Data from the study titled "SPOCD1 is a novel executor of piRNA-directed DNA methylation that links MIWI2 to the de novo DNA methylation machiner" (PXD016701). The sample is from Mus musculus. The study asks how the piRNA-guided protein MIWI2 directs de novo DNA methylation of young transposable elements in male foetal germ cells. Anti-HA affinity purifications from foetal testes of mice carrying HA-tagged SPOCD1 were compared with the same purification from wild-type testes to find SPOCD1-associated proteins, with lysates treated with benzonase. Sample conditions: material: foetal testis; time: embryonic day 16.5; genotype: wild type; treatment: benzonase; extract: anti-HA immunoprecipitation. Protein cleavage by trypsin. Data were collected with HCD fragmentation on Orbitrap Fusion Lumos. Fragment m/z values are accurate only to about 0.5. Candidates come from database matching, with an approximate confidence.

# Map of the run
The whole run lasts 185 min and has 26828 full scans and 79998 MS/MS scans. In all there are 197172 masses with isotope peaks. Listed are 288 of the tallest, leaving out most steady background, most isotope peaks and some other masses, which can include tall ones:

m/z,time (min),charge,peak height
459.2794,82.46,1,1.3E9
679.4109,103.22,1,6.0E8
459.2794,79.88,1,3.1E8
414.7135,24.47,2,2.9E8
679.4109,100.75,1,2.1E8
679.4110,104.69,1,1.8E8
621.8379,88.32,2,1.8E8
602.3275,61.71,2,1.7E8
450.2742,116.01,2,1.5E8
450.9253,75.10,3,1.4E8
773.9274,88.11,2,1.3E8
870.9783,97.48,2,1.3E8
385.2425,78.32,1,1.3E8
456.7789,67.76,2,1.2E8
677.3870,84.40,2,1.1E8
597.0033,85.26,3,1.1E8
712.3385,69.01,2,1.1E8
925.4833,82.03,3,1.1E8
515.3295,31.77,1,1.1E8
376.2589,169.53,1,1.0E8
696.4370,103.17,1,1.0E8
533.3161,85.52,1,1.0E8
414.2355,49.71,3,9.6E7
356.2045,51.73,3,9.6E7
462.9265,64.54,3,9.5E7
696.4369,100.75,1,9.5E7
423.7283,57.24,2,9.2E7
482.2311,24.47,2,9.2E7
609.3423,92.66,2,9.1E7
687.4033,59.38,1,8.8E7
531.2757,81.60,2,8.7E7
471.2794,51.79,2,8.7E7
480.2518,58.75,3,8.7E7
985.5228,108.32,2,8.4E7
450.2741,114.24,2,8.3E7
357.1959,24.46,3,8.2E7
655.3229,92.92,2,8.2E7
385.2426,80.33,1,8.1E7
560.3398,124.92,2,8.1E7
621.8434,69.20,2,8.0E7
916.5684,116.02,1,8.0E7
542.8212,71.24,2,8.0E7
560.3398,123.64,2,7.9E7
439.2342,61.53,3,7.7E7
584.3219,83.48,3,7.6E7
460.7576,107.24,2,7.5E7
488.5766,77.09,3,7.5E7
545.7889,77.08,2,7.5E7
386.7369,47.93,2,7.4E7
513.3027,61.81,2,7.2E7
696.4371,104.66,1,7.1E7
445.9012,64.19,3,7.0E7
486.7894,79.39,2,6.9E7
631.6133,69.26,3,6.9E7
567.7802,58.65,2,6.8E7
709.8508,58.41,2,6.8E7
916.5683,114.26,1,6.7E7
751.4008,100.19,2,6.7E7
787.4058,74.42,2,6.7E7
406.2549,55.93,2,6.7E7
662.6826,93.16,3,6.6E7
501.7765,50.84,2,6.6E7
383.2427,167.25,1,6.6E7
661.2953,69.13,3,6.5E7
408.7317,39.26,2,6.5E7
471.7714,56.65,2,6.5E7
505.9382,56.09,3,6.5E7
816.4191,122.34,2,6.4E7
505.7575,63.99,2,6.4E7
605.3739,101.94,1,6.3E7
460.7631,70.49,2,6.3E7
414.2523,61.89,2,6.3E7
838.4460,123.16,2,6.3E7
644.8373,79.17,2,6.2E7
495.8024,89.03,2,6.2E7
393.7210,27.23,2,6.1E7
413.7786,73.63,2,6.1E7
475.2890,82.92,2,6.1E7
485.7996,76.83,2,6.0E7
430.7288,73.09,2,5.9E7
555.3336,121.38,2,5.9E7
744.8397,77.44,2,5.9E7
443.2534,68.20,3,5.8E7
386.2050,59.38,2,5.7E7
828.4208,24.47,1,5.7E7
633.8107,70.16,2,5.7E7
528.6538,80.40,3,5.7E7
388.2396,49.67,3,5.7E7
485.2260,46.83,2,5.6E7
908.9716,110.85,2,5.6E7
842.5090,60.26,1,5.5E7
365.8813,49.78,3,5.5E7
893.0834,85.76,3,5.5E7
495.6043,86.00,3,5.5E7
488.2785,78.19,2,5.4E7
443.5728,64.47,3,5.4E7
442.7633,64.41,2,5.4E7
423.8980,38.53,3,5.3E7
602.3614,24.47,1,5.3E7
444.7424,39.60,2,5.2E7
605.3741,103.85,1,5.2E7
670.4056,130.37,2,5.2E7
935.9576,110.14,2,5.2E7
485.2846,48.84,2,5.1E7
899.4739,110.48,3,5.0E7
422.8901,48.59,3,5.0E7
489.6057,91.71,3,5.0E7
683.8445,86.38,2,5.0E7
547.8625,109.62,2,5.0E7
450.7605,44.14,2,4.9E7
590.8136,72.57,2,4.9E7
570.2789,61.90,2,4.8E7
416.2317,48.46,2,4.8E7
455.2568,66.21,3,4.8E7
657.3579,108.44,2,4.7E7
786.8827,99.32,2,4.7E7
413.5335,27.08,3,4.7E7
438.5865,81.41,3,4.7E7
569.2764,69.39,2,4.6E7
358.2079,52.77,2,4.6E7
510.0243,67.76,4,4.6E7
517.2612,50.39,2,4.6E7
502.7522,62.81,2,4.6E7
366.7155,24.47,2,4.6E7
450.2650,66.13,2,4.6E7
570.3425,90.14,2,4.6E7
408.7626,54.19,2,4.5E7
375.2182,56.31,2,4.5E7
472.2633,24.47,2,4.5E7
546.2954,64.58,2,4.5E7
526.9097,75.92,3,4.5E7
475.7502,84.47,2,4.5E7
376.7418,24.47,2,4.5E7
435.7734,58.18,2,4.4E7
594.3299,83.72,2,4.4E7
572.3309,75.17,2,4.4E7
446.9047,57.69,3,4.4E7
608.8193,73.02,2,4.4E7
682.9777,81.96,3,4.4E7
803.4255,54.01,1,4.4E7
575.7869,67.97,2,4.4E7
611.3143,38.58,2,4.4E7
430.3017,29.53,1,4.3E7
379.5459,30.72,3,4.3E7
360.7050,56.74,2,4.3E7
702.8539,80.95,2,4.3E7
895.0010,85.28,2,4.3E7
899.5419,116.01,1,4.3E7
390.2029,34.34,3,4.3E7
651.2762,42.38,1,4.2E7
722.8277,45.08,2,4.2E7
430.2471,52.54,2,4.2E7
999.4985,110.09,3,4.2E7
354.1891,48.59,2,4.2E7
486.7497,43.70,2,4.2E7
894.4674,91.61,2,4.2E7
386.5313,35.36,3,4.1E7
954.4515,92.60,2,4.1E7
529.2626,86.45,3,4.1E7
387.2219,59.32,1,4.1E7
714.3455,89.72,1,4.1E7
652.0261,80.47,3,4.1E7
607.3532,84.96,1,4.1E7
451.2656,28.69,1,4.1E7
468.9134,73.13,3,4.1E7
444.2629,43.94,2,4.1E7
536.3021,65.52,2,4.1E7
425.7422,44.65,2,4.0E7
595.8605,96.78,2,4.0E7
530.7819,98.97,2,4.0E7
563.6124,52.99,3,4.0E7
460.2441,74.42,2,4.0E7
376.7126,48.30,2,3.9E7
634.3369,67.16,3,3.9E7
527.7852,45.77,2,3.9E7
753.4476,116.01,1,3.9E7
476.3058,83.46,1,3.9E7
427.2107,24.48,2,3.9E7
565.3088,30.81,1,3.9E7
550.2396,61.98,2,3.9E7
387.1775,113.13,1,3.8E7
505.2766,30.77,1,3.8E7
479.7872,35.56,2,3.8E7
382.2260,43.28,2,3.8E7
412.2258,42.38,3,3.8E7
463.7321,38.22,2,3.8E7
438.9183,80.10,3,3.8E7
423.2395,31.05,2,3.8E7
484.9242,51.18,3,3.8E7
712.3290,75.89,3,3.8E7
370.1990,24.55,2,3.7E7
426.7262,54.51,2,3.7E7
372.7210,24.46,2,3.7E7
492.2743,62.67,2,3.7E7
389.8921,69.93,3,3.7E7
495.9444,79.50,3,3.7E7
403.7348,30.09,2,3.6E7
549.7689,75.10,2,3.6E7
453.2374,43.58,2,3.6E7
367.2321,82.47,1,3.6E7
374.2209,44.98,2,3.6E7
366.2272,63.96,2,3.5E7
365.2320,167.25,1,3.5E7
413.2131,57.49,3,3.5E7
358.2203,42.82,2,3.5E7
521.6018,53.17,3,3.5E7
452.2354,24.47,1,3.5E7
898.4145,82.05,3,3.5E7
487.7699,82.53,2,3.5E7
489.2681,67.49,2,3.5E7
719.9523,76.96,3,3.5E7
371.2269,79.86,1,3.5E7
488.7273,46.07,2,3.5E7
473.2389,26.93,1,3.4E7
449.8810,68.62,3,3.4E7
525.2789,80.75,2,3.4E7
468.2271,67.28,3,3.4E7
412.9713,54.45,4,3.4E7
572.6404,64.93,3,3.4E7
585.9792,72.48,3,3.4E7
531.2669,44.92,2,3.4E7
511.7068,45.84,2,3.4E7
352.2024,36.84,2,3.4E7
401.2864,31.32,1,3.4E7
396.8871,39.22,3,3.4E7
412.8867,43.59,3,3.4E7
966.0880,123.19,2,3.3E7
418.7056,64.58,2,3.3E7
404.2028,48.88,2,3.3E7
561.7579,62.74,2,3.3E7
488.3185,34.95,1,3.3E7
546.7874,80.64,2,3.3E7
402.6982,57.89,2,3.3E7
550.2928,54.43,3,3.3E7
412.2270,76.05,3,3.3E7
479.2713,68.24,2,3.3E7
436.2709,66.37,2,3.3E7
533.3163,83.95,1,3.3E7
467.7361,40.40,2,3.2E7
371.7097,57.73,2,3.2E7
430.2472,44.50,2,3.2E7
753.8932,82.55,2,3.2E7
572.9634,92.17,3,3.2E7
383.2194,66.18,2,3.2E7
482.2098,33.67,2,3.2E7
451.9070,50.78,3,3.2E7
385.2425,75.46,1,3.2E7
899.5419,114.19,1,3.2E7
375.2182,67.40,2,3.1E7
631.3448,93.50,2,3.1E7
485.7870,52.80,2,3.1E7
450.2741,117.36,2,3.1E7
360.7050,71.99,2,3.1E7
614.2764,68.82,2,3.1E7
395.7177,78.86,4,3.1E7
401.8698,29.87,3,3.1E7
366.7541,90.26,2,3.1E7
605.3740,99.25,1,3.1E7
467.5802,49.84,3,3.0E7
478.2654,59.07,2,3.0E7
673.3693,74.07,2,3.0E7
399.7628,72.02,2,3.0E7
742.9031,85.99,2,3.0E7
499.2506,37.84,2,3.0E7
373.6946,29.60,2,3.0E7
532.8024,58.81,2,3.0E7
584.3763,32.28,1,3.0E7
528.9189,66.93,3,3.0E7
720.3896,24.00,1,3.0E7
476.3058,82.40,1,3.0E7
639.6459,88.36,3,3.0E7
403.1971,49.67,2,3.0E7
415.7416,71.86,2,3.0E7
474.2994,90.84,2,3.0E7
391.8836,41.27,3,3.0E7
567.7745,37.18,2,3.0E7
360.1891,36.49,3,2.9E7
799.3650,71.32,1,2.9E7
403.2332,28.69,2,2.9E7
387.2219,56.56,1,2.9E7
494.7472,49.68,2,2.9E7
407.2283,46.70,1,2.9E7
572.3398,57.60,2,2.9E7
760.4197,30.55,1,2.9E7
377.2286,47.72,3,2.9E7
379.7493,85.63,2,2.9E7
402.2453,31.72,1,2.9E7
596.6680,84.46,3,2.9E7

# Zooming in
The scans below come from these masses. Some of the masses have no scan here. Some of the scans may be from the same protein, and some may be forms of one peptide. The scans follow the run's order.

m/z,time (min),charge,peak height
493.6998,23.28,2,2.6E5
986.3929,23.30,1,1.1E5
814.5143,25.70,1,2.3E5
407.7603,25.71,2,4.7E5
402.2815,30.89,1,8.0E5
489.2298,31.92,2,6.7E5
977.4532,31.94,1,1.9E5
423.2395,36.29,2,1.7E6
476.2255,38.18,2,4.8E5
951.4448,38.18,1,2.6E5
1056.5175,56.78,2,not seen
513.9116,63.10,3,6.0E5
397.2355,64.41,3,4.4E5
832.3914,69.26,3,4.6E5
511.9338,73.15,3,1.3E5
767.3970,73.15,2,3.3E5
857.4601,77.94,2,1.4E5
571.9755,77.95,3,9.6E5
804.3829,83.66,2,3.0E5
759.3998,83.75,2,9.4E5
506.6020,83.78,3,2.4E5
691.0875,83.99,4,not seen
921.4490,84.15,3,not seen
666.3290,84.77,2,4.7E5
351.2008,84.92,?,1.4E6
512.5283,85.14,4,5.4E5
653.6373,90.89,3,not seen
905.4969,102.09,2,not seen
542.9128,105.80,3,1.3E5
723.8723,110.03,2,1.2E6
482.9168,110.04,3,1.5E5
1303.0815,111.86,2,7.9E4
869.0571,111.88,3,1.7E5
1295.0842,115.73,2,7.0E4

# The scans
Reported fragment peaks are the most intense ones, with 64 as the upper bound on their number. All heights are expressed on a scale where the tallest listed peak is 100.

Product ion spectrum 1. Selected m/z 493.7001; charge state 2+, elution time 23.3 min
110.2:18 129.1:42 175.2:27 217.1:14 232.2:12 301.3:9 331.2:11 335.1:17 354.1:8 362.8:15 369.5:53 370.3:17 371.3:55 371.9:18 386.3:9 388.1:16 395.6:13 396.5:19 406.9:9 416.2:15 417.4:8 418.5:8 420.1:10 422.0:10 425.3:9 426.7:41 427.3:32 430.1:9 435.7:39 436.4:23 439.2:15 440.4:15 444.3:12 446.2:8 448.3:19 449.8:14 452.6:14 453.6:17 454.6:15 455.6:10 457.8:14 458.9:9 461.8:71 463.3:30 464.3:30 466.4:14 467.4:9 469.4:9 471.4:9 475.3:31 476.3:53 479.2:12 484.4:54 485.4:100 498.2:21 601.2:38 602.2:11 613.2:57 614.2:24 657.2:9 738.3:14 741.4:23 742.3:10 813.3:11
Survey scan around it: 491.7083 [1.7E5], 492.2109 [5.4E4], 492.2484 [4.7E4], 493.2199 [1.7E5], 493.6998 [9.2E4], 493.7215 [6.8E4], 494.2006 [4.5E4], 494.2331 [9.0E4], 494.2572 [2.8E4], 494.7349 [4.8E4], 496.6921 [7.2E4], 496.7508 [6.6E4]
Proposed peptides:
#1 M[Oxidation]THHEC[Carbamidomethyl]R, high
From: E3 ubiquitin-protein ligase RNF213 (Rnf213, E9Q555)
Ions assigned:
  110.2 imm. H
  175.2 y1
  301.3 y4^2
  335.1 y2
  386.3 b3
  446.2 y3-H2O
  484.4 p-H2O^2
  601.2 y4
  602.2 y4 isotope
  738.3 y5

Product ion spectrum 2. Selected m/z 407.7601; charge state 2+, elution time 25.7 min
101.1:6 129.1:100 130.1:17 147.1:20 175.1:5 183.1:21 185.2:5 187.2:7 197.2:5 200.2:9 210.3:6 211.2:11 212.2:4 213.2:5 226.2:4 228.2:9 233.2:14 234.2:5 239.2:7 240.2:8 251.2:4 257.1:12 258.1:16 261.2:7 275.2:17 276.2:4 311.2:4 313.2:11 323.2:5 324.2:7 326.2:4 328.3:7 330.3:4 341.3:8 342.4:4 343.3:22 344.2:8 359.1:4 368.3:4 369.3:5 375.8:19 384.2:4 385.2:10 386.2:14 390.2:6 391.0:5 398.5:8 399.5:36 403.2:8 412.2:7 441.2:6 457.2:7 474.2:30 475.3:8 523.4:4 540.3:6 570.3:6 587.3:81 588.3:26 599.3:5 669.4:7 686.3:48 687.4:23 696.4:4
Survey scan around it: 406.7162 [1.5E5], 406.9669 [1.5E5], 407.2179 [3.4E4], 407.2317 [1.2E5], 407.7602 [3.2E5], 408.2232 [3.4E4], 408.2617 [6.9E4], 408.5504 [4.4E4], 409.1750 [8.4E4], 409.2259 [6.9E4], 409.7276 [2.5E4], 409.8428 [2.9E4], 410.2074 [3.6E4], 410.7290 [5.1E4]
Proposed peptides:
#1 KVIAQQK, high
From: E3 ubiquitin-protein ligase RNF213 (Rnf213, E9Q555)
Ions assigned:
  101.1 a1
  129.1 y1-H2O
  147.1 y1
  200.2 a2
  210.3 b2-H2O
  211.2 b2-NH3
  228.2 b2
  257.1 y2-H2O
  258.1 y2-NH3
  275.2 y2
  313.2 a3
  323.2 b3-H2O
  324.2 b3-NH3
  341.3 b3
  384.2 a4
  385.2 y3-H2O
  386.2 y3-NH3
  403.2 y3
  412.2 b4
  474.2 y4
  475.3 y4 isotope
  523.4 b5-NH3
  540.3 b5
  570.3 y5-NH3
  587.3 y5
  588.3 y5 isotope
  669.4 y6-NH3
  686.3 y6
  687.4 y6 isotope

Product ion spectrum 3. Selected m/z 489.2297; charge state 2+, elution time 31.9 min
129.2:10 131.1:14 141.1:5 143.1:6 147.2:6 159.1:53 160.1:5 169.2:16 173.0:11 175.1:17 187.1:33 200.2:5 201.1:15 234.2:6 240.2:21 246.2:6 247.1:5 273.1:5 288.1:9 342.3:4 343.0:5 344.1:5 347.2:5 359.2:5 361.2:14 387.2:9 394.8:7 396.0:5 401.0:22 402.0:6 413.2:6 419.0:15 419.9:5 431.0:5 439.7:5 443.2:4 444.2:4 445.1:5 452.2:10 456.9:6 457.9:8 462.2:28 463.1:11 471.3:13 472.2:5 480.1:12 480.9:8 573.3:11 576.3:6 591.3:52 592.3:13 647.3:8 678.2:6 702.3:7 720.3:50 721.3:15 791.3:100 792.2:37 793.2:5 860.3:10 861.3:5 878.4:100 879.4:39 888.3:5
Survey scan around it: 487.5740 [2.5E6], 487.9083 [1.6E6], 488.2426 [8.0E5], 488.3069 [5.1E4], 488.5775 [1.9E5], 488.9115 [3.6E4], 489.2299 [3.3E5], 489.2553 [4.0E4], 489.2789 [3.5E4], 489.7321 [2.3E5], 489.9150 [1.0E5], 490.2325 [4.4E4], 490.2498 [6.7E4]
Proposed peptides:
#1 VSAEETADR, high
From: E3 ubiquitin-protein ligase RNF213 (Rnf213, E9Q555)
Ions assigned:
  159.1 a2
  169.2 b2-H2O
  175.1 y1
  187.1 b2
  240.2 b3-H2O
  273.1 y2-NH3
  359.2 a4
  361.2 y3
  387.2 b4
  439.7 y8^2
  444.2 y4-H2O
  445.1 y4-NH3
  462.2 y4
  463.1 y4 isotope
  480.1 p-H2O^2
  573.3 y5-H2O
  591.3 y5
  592.3 y5 isotope
  702.3 y6-H2O
  720.3 y6
  721.3 y6 isotope
  791.3 y7
  792.2 y7 isotope
  860.3 y8-H2O
  878.4 y8
  879.4 y8 isotope

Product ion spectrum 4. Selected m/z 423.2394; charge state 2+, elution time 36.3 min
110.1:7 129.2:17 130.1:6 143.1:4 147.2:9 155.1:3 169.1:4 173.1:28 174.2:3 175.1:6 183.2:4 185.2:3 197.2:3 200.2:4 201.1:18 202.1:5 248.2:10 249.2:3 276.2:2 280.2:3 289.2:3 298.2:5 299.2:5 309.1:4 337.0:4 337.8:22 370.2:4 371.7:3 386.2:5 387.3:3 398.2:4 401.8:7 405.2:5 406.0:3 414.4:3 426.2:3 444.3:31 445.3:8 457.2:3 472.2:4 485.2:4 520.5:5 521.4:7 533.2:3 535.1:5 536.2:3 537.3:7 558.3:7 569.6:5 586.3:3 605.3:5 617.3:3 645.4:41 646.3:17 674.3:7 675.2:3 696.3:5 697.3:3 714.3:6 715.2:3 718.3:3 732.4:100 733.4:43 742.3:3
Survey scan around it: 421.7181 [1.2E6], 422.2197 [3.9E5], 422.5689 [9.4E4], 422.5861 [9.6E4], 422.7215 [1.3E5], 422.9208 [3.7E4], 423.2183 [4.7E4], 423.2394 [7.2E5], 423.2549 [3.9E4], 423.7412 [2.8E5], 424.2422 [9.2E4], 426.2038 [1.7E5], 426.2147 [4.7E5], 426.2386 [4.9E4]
Proposed peptides:
#1 ISSNPVTK, fairly high
From: E3 ubiquitin-protein ligase RNF213 (Rnf213, E9Q555)
Ions assigned:
  129.2 y1-H2O
  147.2 y1
  173.1 a2
  183.2 b2-H2O
  201.1 b2
  248.2 y2
  444.3 y4
  445.3 y4 isotope
  558.3 y5
  645.4 y6
  646.3 y6 isotope
  732.4 y7
  733.4 y7 isotope

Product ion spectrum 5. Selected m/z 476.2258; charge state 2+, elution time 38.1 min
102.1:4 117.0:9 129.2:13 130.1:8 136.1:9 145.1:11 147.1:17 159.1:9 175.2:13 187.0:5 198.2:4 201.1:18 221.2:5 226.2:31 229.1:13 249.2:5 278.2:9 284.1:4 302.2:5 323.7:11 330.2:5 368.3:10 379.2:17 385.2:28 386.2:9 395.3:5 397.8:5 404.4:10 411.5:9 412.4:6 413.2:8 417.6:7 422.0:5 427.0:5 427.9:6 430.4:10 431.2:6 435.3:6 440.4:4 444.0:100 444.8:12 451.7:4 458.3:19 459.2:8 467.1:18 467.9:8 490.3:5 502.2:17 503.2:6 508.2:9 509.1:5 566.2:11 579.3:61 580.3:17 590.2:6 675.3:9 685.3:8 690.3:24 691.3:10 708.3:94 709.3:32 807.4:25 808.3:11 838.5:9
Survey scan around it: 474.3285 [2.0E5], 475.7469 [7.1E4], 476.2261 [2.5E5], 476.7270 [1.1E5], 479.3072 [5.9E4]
Proposed peptides:
#1 GSVEAETMK, high
From: E3 ubiquitin-protein ligase RNF213 (Rnf213, E9Q555)
Ions assigned:
  117.0 a2
  129.2 y1-H2O
  145.1 b2
  147.1 y1
  226.2 b3-H2O
  278.2 y2
  379.2 y3
  404.4 y7^2
  467.1 p-H2O^2
  490.3 y4-H2O
  508.2 y4
  579.3 y5
  580.3 y5 isotope
  690.3 y6-H2O
  708.3 y6
  709.3 y6 isotope
  807.4 y7
  808.3 y7 isotope

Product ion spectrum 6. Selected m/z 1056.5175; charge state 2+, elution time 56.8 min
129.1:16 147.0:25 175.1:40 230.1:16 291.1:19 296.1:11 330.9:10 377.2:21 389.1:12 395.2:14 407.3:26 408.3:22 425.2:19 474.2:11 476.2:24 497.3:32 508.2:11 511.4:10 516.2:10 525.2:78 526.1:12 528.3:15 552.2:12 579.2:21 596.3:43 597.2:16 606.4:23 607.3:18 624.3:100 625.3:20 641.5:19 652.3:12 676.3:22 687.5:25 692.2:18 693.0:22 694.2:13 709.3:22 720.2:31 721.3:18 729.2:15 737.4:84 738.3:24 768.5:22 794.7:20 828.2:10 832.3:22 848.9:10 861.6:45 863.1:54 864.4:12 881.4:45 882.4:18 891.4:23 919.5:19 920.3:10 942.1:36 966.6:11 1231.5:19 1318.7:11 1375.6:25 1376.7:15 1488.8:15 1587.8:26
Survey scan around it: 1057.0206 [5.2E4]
Proposed peptides:
#1 TQTGHVLGSPQSSGVAEVSDR, high
From: E3 ubiquitin-protein ligase RNF213 (Rnf213, E9Q555)
Ions assigned:
  175.1 y1
  230.1 b2
  377.2 y3
  476.2 y4
  497.3 a5
  508.2 b5-NH3
  525.2 b5
  526.1 b5 isotope
  596.3 a6
  606.4 b6-H2O
  624.3 b6
  625.3 b6 isotope
  676.3 y6
  709.3 a7
  737.4 b7
  738.3 b7 isotope
  832.3 y8
  863.1 y17^2
  864.4 b9-NH3
  881.4 b9
  882.4 b9 isotope
  891.4 y18^2
  919.5 y9
  920.3 y9 isotope
  942.1 y19^2
  1231.5 y12
  1318.7 y13
  1375.6 y14
  1376.7 y14 isotope
  1488.8 y15
  1587.8 y16

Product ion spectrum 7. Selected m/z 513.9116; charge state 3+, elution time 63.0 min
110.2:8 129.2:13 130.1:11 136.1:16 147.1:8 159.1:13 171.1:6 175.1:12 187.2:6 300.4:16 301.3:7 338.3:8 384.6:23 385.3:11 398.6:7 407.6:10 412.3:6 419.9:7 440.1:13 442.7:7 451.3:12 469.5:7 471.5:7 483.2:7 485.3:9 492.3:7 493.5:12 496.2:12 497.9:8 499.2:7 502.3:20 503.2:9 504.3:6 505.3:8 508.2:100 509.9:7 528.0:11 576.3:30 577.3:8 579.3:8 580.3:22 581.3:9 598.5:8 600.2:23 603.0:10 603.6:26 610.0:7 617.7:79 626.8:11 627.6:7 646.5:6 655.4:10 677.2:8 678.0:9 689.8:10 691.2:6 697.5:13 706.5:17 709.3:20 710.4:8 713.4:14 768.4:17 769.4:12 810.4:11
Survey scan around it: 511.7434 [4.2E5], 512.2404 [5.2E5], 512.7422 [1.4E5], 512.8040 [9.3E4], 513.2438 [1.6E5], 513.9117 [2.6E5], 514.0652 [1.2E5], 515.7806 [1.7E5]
Proposed peptides:
#1 QGC[Carbamidomethyl]RDLTEELYR, high
From: E3 ubiquitin-protein ligase RNF213 (Rnf213, E9Q555)
Ions assigned:
  136.1 imm. Y
  175.1 y1
  338.3 y2
  451.3 y3
  502.3 b4
  503.2 b4 isotope
  508.2 p-H2O^3
  580.3 y4
  581.3 y4 isotope
  600.2 b5-NH3
  678.0 y10^2
  706.5 y11^2
  709.3 y5
  710.4 y5 isotope
  810.4 y6

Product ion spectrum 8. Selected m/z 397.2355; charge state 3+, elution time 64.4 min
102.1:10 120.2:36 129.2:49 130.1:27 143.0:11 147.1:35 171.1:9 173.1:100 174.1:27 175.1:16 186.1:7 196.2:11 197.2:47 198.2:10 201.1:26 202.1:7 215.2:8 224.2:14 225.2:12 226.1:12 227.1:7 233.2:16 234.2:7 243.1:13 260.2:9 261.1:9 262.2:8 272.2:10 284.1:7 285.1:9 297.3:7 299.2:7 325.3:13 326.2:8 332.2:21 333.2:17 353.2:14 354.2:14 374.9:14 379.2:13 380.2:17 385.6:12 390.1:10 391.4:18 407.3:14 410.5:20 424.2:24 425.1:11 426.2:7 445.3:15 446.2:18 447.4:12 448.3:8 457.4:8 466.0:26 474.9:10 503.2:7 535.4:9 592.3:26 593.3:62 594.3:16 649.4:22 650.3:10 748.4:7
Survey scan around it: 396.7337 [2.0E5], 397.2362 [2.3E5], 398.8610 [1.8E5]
Proposed peptides:
#1 QLEAVNKFIK, high
From: E3 ubiquitin-protein ligase RNF213 (Rnf213, E9Q555)
Ions assigned:
  120.2 imm. F
  129.2 y1-H2O
  147.1 y1
  224.2 b2-H2O
  243.1 y2-NH3
  260.2 y2
  325.3 y5^2
  353.2 b3-H2O
  374.9 y6^2
  391.4 p-H2O^3
  407.3 y3
  410.5 y7^2
  424.2 b4-H2O
  466.0 b8^2 or y8-H2O^2
  474.9 y8^2
  535.4 y4
  649.4 y5
  650.3 y5 isotope
  748.4 y6

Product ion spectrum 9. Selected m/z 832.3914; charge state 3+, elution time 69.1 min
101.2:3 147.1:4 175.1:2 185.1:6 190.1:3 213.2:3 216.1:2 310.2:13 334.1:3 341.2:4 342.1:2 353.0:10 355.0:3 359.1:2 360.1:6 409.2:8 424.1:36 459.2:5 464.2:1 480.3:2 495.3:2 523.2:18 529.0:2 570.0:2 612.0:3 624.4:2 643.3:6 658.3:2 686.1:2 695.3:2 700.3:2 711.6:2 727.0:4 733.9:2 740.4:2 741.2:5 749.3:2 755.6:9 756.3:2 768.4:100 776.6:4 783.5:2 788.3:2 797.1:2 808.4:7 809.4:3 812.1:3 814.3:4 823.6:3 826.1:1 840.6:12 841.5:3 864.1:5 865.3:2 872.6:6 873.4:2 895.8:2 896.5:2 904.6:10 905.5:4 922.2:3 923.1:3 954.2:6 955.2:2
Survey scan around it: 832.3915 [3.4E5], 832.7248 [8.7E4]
Proposed peptides:
#1 LVQSC[Carbamidomethyl]VQGAVGM[Oxidation]LRDQNESC[Carbamidomethyl]AR via the M+1 peak, high
From: E3 ubiquitin-protein ligase RNF213 (Rnf213, E9Q555)
Ions assigned:
  185.1 a2
  213.2 b2
  341.2 b3
  727.0 y12^2
  755.6 y20-H2O^3
  776.6 y13^2
  812.1 y14^2
  840.6 y15^2
  904.6 y16^2
  954.2 y17^2

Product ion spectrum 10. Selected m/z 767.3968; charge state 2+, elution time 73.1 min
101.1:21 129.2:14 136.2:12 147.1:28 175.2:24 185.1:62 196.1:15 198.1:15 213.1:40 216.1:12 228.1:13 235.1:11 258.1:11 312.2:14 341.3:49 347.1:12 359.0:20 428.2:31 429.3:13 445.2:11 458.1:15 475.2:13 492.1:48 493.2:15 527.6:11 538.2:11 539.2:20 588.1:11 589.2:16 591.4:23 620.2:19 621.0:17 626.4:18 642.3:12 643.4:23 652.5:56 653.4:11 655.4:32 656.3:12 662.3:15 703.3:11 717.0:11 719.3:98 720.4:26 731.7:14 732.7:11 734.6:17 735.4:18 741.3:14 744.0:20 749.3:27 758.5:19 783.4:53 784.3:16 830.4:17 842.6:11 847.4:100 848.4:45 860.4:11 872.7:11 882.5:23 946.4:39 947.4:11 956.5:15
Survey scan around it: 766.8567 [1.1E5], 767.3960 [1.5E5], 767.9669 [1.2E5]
Proposed peptides:
#1 LVQSC[Carbamidomethyl]VQGAVGM[Oxidation]LR, high
From: E3 ubiquitin-protein ligase RNF213 (Rnf213, E9Q555)
Ions assigned:
  175.2 y1
  185.1 a2
  213.1 b2
  341.3 b3
  428.2 b4
  475.2 y4-NH3
  492.1 y4
  493.2 y4 isotope
  588.1 b5
  591.4 y5
  662.3 y6
  719.3 y7
  720.4 y7 isotope
  758.5 p-H2O^2
  830.4 y8-NH3
  847.4 y8
  848.4 y8 isotope
  946.4 y9
  947.4 y9 isotope

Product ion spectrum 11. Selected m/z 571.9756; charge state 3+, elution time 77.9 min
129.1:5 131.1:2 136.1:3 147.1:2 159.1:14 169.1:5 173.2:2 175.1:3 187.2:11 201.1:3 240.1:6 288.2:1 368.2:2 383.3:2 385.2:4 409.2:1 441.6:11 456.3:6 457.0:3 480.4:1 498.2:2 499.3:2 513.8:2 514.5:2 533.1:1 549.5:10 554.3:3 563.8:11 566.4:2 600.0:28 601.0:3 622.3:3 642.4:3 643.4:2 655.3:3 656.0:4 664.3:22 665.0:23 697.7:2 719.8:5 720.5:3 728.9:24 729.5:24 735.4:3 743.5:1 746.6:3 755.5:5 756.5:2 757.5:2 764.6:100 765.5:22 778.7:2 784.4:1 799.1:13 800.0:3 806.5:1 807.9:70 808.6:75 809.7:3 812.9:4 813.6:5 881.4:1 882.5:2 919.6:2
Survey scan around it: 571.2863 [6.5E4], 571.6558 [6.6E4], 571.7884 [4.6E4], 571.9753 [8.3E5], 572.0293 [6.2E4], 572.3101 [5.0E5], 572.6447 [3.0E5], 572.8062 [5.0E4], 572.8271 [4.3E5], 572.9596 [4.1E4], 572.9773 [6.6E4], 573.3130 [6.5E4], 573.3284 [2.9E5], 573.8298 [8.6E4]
Relative to scan 3, this peptide measures about 736.46 Da heavier. Shared peaks include scan 3's b2 and y1. Shifted by that mass, divided by the ion's charge: scan 3's y8^2 to 807.9 (y15^2 here).
Proposed peptides:
#1 VSAEETADRLGSIPLR, high
From: E3 ubiquitin-protein ligase RNF213 (Rnf213, E9Q555)
Ions assigned:
  159.1 a2
  169.1 b2-H2O
  175.1 y1
  187.2 b2
  240.1 b3-H2O
  385.2 y3
  456.3 y8^2
  513.8 y9^2
  549.5 y10^2
  600.0 y11^2 or b12-H2O^2
  642.4 y6
  664.3 y12^2
  728.9 y13^2
  755.5 y7
  756.5 y7 isotope
  764.6 y14^2
  799.1 y15-H2O^2
  807.9 y15^2

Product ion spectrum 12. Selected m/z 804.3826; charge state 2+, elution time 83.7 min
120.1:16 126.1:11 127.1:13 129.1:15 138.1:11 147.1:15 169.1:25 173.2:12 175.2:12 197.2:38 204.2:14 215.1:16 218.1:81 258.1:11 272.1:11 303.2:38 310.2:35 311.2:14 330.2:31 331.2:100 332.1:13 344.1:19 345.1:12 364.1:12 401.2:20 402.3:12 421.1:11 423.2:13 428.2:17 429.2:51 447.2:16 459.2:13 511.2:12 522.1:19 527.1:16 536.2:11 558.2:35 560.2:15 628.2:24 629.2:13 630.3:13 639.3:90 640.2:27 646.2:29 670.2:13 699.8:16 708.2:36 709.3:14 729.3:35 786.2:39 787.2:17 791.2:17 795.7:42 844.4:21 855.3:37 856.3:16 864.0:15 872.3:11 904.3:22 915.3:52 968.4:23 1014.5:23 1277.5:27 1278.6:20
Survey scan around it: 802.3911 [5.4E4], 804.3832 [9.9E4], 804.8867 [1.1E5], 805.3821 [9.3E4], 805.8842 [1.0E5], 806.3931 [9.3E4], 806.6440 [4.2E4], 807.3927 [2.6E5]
Proposed peptides:
#1 C[Carbamidomethyl]GIPVIIM[Oxidation]GETGC[Carbamidomethyl]GK, high
From: E3 ubiquitin-protein ligase RNF213 (Rnf213, E9Q555)
Ions assigned:
  129.1 y1-H2O
  147.1 y1
  204.2 y2
  218.1 b2
  303.2 a3
  331.2 b3
  364.1 y3
  421.1 y4
  428.2 b4
  522.1 y5
  527.1 b5
  639.3 y12^2
  708.2 y7
  709.3 y7 isotope
  795.7 p-H2O^2
  855.3 y8
  856.3 y8 isotope
  968.4 y9
  1277.5 y12
  1278.6 y12 isotope

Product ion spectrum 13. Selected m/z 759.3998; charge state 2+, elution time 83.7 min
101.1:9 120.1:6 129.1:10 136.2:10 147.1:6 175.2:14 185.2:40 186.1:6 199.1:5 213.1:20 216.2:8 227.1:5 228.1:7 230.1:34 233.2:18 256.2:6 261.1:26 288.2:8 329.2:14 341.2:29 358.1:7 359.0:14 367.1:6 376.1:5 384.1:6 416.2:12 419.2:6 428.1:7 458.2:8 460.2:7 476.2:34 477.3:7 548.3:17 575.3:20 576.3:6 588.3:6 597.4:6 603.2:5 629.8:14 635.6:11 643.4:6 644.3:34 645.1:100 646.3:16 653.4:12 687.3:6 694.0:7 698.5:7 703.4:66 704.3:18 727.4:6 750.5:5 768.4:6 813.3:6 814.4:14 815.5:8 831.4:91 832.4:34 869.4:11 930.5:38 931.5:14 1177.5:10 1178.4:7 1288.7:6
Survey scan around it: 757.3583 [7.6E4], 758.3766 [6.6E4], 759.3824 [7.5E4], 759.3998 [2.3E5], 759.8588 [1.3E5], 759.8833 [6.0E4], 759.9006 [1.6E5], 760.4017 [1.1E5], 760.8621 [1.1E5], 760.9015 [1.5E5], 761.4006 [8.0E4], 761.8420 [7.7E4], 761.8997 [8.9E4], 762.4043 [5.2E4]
Compared with scan 10, the neutral mass is about 15.99 Da lighter. Recurring here: scan 10's b2, b3, b4, b5 and y1. Moved by the same mass: that scan's y4 to 476.2, y5 to 575.3, y7 to 703.4, y8 to 831.4, y9 to 930.5.
Proposed peptides:
#1 LVQSC[Carbamidomethyl]VQGAVGMLR, high
From: E3 ubiquitin-protein ligase RNF213 (Rnf213, E9Q555)
Ions assigned:
  175.2 y1
  185.2 a2
  213.1 b2
  288.2 y2
  341.2 b3
  416.2 y8^2
  419.2 y3
  428.1 b4
  458.2 y4-H2O
  476.2 y4
  477.3 y4 isotope
  575.3 y5
  576.3 y5 isotope
  588.3 b5
  644.3 y12-H2O^2
  653.4 y12^2
  687.3 b6
  703.4 y7
  704.3 y7 isotope
  750.5 p-H2O^2
  814.4 y8-NH3
  831.4 y8
  832.4 y8 isotope
  930.5 y9
  931.5 y9 isotope
  1177.5 y11
  1178.4 y11 isotope

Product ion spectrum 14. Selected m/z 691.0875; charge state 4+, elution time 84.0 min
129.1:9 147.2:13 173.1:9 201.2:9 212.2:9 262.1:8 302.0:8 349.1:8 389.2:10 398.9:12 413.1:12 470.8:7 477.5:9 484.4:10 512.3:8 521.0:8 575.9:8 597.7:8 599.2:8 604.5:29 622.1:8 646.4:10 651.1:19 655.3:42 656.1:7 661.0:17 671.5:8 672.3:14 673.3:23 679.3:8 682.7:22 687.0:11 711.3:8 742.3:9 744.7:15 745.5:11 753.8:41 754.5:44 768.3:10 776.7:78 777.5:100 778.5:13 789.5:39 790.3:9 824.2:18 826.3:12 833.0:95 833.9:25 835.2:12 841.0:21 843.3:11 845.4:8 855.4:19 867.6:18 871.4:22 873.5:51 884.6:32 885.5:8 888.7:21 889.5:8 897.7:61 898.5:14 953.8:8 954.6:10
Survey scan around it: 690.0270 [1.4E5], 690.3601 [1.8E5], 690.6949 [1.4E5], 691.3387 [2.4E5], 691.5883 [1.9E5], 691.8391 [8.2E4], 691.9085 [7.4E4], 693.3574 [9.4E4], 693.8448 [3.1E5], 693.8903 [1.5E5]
Proposed peptides:
#1 GSPNEKELIESAEGIC[Carbamidomethyl]SSDRLVQDK, high
From: E3 ubiquitin-protein ligase RNF213 (Rnf213, E9Q555)
Ions assigned:
  129.1 y1-H2O
  147.2 y1
  262.1 y2
  604.5 y10^2
  661.0 y11^2
  742.3 b7
  753.8 y13^2
  789.5 y14^2
  833.0 y15^2
  841.0 y22^3
  855.4 b8
  873.5 y7
  897.7 y16^2

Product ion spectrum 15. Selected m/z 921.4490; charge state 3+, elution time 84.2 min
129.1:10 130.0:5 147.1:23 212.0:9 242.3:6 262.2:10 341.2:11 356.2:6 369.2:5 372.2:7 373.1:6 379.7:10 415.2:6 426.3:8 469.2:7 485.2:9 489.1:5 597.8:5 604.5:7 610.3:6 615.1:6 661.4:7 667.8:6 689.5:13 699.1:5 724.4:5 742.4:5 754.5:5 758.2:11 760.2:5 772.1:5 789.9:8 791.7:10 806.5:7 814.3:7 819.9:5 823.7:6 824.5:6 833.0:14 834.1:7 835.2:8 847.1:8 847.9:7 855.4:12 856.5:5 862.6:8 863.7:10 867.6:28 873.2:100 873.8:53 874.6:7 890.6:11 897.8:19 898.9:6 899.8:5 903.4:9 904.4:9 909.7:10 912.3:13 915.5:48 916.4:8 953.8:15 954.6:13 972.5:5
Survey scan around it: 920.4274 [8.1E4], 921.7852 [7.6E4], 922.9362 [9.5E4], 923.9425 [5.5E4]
Proposed peptides:
#1 GSPNEKELIESAEGIC[Carbamidomethyl]SSDRLVQDK via the M+1 peak, high
From: E3 ubiquitin-protein ligase RNF213 (Rnf213, E9Q555)
Ions assigned:
  129.1 y1-H2O
  147.1 y1
  262.2 y2
  356.2 b4
  379.7 y6^2
  485.2 b5
  689.5 y12^2
  724.4 b7-H2O
  742.4 b7
  791.7 b22^3
  833.0 y15^2
  855.4 b8
  873.2 y23^3 or y7
  897.8 y16^2
  915.5 p-H2O^3

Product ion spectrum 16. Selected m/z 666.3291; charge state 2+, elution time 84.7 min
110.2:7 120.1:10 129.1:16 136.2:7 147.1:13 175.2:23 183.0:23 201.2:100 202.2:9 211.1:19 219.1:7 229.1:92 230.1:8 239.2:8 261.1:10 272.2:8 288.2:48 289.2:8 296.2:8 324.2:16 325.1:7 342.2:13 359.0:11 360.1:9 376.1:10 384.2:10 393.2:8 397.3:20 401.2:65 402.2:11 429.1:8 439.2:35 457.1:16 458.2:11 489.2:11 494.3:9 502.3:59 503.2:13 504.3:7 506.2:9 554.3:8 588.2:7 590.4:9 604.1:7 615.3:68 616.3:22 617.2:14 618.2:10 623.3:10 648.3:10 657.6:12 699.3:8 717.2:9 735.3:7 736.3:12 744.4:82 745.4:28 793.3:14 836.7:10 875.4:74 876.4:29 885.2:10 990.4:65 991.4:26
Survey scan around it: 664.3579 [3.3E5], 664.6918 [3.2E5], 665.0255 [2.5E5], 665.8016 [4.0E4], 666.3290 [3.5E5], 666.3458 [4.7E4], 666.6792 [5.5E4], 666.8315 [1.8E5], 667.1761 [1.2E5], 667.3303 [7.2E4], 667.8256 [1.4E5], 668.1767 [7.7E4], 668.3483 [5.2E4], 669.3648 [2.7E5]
Proposed peptides:
#1 EVIDMELTPER, high
From: E3 ubiquitin-protein ligase RNF213 (Rnf213, E9Q555)
Ions assigned:
  175.2 y1
  201.2 a2
  211.1 b2-H2O
  229.1 b2
  324.2 b3-H2O
  342.2 b3
  384.2 y3-NH3
  401.2 y3
  402.2 y3 isotope
  439.2 b4-H2O
  457.1 b4
  502.3 y4
  503.2 y4 isotope
  588.2 b5
  615.3 y5
  616.3 y5 isotope
  657.6 p-H2O^2
  699.3 b6-H2O
  717.2 b6
  744.4 y6
  745.4 y6 isotope
  875.4 y7
  876.4 y7 isotope
  990.4 y8
  991.4 y8 isotope

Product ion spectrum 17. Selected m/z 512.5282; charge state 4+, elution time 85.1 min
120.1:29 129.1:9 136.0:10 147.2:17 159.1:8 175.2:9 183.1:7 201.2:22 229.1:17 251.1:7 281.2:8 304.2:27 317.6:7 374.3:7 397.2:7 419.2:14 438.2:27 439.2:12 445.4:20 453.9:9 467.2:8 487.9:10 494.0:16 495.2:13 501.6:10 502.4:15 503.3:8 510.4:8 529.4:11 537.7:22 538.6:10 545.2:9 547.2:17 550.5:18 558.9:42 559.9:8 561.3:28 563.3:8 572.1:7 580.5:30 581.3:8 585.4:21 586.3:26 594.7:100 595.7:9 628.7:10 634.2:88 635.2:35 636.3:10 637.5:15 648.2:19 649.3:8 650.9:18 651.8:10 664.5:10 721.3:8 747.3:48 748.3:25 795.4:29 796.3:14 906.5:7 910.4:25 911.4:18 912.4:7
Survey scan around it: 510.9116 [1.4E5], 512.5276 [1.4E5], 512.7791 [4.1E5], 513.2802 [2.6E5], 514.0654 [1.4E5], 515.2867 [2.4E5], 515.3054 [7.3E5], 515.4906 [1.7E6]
Proposed peptides:
#1 HLDKNLPAINALISQDER, high
From: E3 ubiquitin-protein ligase RNF213 (Rnf213, E9Q555)
Ions assigned:
  175.2 y1
  251.1 b2
  304.2 y2
  317.6 y5^2
  374.3 y6^2
  419.2 y3
  445.4 b8^2
  547.2 y4
  558.9 b10^2
  594.7 b11^2
  634.2 y5
  635.2 y5 isotope
  650.9 b12^2
  721.3 b6
  747.3 y6
  748.3 y6 isotope

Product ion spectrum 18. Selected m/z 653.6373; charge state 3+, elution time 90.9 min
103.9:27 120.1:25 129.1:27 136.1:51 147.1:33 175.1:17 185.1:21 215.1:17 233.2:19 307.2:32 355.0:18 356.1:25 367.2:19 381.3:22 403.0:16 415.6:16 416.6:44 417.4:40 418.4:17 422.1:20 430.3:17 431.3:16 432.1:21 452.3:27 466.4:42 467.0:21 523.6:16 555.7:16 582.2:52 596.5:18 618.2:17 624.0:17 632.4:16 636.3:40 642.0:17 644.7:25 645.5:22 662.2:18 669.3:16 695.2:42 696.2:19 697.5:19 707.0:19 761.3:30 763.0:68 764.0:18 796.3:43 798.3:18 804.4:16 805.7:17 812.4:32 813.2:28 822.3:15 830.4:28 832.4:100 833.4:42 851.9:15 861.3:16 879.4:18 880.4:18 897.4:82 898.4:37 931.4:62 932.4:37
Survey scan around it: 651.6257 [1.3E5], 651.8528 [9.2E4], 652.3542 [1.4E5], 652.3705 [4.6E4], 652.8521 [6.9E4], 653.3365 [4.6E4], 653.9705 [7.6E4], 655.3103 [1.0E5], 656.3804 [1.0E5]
Proposed peptides:
#1 TC[Carbamidomethyl]RPFVAVMTTLC[Carbamidomethyl]DC[Carbamidomethyl]K, high
From: E3 ubiquitin-protein ligase RNF213 (Rnf213, E9Q555)
Ions assigned:
  103.9 imm. M
  120.1 imm. F
  147.1 y1
  307.2 y2
  381.3 b6^2
  416.6 b7^2
  422.1 y3
  466.4 b8^2
  582.2 y4
  662.2 b5
  695.2 y5
  696.2 y5 isotope
  761.3 b6
  796.3 y6
  832.4 b7
  833.4 b7 isotope
  879.4 y7-H2O
  897.4 y7
  898.4 y7 isotope
  931.4 b8
  932.4 b8 isotope

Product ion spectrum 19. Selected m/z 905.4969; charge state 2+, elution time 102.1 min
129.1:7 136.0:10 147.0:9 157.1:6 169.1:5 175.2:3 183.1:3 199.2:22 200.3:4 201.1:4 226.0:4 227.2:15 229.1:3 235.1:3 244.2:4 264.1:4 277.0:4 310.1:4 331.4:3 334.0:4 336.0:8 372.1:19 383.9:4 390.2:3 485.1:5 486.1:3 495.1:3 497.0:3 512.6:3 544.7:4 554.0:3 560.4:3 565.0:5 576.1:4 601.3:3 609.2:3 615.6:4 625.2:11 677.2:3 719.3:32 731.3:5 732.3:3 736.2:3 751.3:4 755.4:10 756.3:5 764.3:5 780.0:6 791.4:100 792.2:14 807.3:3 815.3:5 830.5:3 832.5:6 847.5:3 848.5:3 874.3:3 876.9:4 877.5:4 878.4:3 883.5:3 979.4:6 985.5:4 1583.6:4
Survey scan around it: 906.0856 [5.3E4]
Proposed peptides:
#1 IIYGDPATFLPHLPQK, high
From: E3 ubiquitin-protein ligase RNF213 (Rnf213, E9Q555)
Ions assigned:
  129.1 y1-H2O
  136.0 imm. Y
  147.0 y1
  199.2 a2
  227.2 b2
  372.1 y3 or b3-H2O
  390.2 b3
  485.1 y4
  625.2 y11^2
  719.3 y6
  815.3 y7-NH3
  832.5 y7
  1583.6 y14

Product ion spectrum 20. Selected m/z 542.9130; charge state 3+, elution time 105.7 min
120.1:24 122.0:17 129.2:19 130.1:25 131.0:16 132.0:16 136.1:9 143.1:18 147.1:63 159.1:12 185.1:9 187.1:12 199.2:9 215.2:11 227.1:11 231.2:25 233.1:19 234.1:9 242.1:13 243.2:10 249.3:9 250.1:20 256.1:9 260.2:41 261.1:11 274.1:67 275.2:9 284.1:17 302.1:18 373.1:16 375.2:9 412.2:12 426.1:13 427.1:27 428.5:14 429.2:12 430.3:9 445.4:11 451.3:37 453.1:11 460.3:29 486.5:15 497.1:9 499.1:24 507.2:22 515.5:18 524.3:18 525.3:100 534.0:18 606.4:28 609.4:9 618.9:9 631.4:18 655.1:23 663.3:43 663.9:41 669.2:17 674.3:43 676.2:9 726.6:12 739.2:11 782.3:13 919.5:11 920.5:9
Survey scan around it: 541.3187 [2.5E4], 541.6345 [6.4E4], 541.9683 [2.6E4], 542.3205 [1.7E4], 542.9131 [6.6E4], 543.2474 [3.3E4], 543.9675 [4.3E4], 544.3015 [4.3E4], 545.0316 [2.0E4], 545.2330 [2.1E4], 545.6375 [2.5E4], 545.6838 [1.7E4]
Proposed peptides:
#1 DWNYEHLFM[Oxidation]DIK, high
From: E3 ubiquitin-protein ligase RNF213 (Rnf213, E9Q555)
Ions assigned:
  120.1 imm. F
  130.1 y1-NH3
  136.1 imm. Y
  147.1 y1
  159.1 imm. W
  242.1 y2-H2O
  260.2 y2
  274.1 a2
  284.1 b2-H2O
  302.1 b2
  375.2 y3
  451.3 y7-H2O^2
  460.3 y7^2
  606.4 y9^2
  663.3 y10^2
  669.2 y5
  782.3 y6
  919.5 y7

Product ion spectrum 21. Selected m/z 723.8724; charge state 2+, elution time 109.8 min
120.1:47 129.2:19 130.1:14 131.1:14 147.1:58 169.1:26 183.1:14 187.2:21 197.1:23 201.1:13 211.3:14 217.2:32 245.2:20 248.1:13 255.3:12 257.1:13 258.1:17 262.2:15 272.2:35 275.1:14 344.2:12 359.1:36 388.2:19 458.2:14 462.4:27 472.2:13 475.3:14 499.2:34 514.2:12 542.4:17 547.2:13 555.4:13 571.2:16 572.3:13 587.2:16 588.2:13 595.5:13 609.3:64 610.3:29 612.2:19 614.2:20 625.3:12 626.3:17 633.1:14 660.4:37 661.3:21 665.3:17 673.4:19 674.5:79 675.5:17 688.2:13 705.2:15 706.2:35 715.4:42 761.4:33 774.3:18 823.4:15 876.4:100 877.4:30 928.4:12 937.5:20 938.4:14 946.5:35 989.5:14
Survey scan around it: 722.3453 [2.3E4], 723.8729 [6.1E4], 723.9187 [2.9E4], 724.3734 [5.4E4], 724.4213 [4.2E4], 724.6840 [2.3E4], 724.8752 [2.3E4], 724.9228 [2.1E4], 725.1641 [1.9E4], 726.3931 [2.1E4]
Proposed peptides:
#1 VPFNIDFDNLPR, high
From: E3 ubiquitin-protein ligase RNF213 (Rnf213, E9Q555)
Ions assigned:
  120.1 imm. F
  169.1 a2
  197.1 b2
  272.2 y2
  344.2 b3
  458.2 b4
  499.2 y4
  571.2 b5
  614.2 y5
  674.5 y11^2
  761.4 y6
  876.4 y7
  877.4 y7 isotope
  989.5 y8

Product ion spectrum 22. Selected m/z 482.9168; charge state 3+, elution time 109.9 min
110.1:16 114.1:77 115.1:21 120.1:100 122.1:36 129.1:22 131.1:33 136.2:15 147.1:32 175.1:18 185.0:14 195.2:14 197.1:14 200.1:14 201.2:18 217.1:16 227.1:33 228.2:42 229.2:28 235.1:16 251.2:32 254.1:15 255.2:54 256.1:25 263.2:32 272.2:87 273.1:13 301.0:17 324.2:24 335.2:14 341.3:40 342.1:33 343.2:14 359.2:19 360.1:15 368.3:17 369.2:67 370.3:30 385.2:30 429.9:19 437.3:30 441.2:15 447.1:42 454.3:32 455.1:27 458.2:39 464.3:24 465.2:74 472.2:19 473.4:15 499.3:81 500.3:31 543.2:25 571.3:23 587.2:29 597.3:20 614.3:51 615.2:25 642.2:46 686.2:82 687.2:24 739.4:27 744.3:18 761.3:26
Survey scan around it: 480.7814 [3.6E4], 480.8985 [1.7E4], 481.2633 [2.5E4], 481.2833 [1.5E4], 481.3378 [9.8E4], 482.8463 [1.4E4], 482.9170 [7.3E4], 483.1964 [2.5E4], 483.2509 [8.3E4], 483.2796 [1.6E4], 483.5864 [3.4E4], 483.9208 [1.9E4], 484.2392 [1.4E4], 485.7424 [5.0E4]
The same neutral mass as scan 21, at another charge and at about the same time. Recurring here: scan 21's b2, b4, b5, y2, y4, y5 and y6.
Proposed peptides:
#1 VPFNIDFDNLPR, high
From: E3 ubiquitin-protein ligase RNF213 (Rnf213, E9Q555)
Ions assigned:
  120.1 imm. F
  175.1 y1
  197.1 b2
  254.1 y2-H2O
  272.2 y2
  385.2 y3
  441.2 b4-NH3
  458.2 b4
  499.3 y4
  500.3 y4 isotope
  571.3 b5
  597.3 y5-NH3
  614.3 y5
  615.2 y5 isotope
  686.2 b6
  687.2 b6 isotope
  744.3 y6-NH3
  761.3 y6

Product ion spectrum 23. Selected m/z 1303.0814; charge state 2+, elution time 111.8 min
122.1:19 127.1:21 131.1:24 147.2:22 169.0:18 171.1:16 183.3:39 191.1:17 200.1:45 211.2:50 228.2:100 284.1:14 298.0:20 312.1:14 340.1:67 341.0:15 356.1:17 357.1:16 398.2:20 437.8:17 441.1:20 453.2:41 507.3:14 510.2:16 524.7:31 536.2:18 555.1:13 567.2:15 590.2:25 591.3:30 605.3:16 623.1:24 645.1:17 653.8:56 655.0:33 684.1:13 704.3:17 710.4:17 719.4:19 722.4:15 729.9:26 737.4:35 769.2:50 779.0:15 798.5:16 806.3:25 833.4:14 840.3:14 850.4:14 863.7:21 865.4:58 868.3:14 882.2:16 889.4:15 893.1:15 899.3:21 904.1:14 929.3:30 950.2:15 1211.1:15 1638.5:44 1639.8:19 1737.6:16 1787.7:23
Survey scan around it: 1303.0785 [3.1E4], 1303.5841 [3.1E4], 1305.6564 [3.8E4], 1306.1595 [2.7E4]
Proposed peptides:
#1 NLSTPLELVC[Carbamidomethyl]SEGYLC[Carbamidomethyl]DSGSM[Oxidation]TR, fairly high
From: E3 ubiquitin-protein ligase RNF213 (Rnf213, E9Q555)
Ions assigned:
  200.1 a2
  211.2 b2-NH3
  228.2 b2
  298.0 b3-NH3
  398.2 b4-H2O
  510.2 y4
  567.2 y5
  737.4 b7-H2O
  769.2 y7
  840.3 a8
  850.4 b8-H2O
  868.3 b8
  929.3 y8
  1638.5 y14
  1737.6 y15

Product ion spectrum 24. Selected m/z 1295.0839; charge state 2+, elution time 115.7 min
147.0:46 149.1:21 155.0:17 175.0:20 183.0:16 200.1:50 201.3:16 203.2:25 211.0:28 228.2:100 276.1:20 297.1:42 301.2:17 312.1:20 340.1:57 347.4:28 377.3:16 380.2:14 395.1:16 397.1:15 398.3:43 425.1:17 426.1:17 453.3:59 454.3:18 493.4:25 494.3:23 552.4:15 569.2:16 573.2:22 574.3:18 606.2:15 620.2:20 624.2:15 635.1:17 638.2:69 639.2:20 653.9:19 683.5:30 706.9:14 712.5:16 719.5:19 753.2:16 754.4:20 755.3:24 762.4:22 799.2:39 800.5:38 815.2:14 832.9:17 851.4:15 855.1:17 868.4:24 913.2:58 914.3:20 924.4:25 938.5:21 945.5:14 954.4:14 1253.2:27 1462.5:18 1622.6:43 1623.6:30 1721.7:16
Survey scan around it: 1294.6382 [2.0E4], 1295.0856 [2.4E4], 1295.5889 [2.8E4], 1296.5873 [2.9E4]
Against scan 23, the neutral mass is about 15.99 Da lighter. The peaks in common include scan 23's b2 and b8. Shifted by that mass: scan 23's y7 to 753.2, y8 to 913.2, y14 to 1622.6, y15 to 1721.7.
Proposed peptides:
#1 NLSTPLELVC[Carbamidomethyl]SEGYLC[Carbamidomethyl]DSGSMTR, high
From: E3 ubiquitin-protein ligase RNF213 (Rnf213, E9Q555)
Ions assigned:
  175.0 y1
  200.1 a2
  211.0 b2-NH3
  228.2 b2
  276.1 y2
  297.1 b3-H2O
  398.3 b4-H2O
  620.2 y6-H2O
  624.2 y11^2
  638.2 y6
  639.2 y6 isotope
  753.2 y7
  755.3 b7
  851.4 b8-NH3
  868.4 b8
  913.2 y8
  914.3 y8 isotope
  1462.5 y13
  1622.6 y14
  1623.6 y14 isotope
  1721.7 y15

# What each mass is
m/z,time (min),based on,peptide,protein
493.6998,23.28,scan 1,M[Oxidation]THHEC[Carbamidomethyl]R,Rnf213
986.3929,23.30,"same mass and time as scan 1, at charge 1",M[Oxidation]THHEC[Carbamidomethyl]R,Rnf213
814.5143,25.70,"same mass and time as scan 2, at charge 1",KVIAQQK,Rnf213
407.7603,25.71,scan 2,KVIAQQK,Rnf213
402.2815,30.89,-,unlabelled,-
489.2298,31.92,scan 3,VSAEETADR,Rnf213
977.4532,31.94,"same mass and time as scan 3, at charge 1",VSAEETADR,Rnf213
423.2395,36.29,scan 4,ISSNPVTK,Rnf213
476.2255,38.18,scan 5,GSVEAETMK,Rnf213
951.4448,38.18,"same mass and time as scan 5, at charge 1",GSVEAETMK,Rnf213
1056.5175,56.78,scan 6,TQTGHVLGSPQSSGVAEVSDR,Rnf213
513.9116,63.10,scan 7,QGC[Carbamidomethyl]RDLTEELYR,Rnf213
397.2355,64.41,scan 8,QLEAVNKFIK,Rnf213
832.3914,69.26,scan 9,LVQSC[Carbamidomethyl]VQGAVGM[Oxidation]LRDQNESC[Carbamidomethyl]AR via the M+1 peak,Rnf213
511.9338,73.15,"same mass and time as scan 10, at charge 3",LVQSC[Carbamidomethyl]VQGAVGM[Oxidation]LR,Rnf213
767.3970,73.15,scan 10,LVQSC[Carbamidomethyl]VQGAVGM[Oxidation]LR,Rnf213
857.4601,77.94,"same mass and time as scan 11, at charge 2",VSAEETADRLGSIPLR,Rnf213
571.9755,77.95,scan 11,VSAEETADRLGSIPLR,Rnf213
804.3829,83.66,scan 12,C[Carbamidomethyl]GIPVIIM[Oxidation]GETGC[Carbamidomethyl]GK,Rnf213
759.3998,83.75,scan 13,LVQSC[Carbamidomethyl]VQGAVGMLR,Rnf213
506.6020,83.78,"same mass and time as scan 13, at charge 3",LVQSC[Carbamidomethyl]VQGAVGMLR,Rnf213
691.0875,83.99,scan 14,GSPNEKELIESAEGIC[Carbamidomethyl]SSDRLVQDK,Rnf213
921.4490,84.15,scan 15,GSPNEKELIESAEGIC[Carbamidomethyl]SSDRLVQDK via the M+1 peak,Rnf213
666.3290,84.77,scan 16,EVIDMELTPER,Rnf213
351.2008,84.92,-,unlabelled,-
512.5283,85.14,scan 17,HLDKNLPAINALISQDER,Rnf213
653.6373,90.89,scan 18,TC[Carbamidomethyl]RPFVAVMTTLC[Carbamidomethyl]DC[Carbamidomethyl]K,Rnf213
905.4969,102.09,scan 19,IIYGDPATFLPHLPQK,Rnf213
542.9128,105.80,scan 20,DWNYEHLFM[Oxidation]DIK,Rnf213
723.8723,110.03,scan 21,VPFNIDFDNLPR,Rnf213
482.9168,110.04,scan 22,VPFNIDFDNLPR,Rnf213
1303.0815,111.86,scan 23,NLSTPLELVC[Carbamidomethyl]SEGYLC[Carbamidomethyl]DSGSM[Oxidation]TR,Rnf213
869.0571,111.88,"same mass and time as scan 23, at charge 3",NLSTPLELVC[Carbamidomethyl]SEGYLC[Carbamidomethyl]DSGSM[Oxidation]TR,Rnf213
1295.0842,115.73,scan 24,NLSTPLELVC[Carbamidomethyl]SEGYLC[Carbamidomethyl]DSGSMTR,Rnf213

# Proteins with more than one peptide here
- Scans 1, 2, 3, 4, 5, 6, 7, 8, 9, 10, 11, 12, 13, 14, 15, 16, 17, 18, 19, 20, 21, 22, 23 and 24: 20 peptides of E3 ubiquitin-protein ligase RNF213 (Rnf213, E9Q555). These scans cover residues 2098-2108, 2320-2331, 2373-2387, 2400-2408, 2508-2523, 2864-2888, 3196-3207, 3265-3271, 3480-3501, 3838-3860, 3917-3932, 4258-4264, 4342-4351, 4499-4519, 4634-4675 and 4927-4938 of its 5148 residues.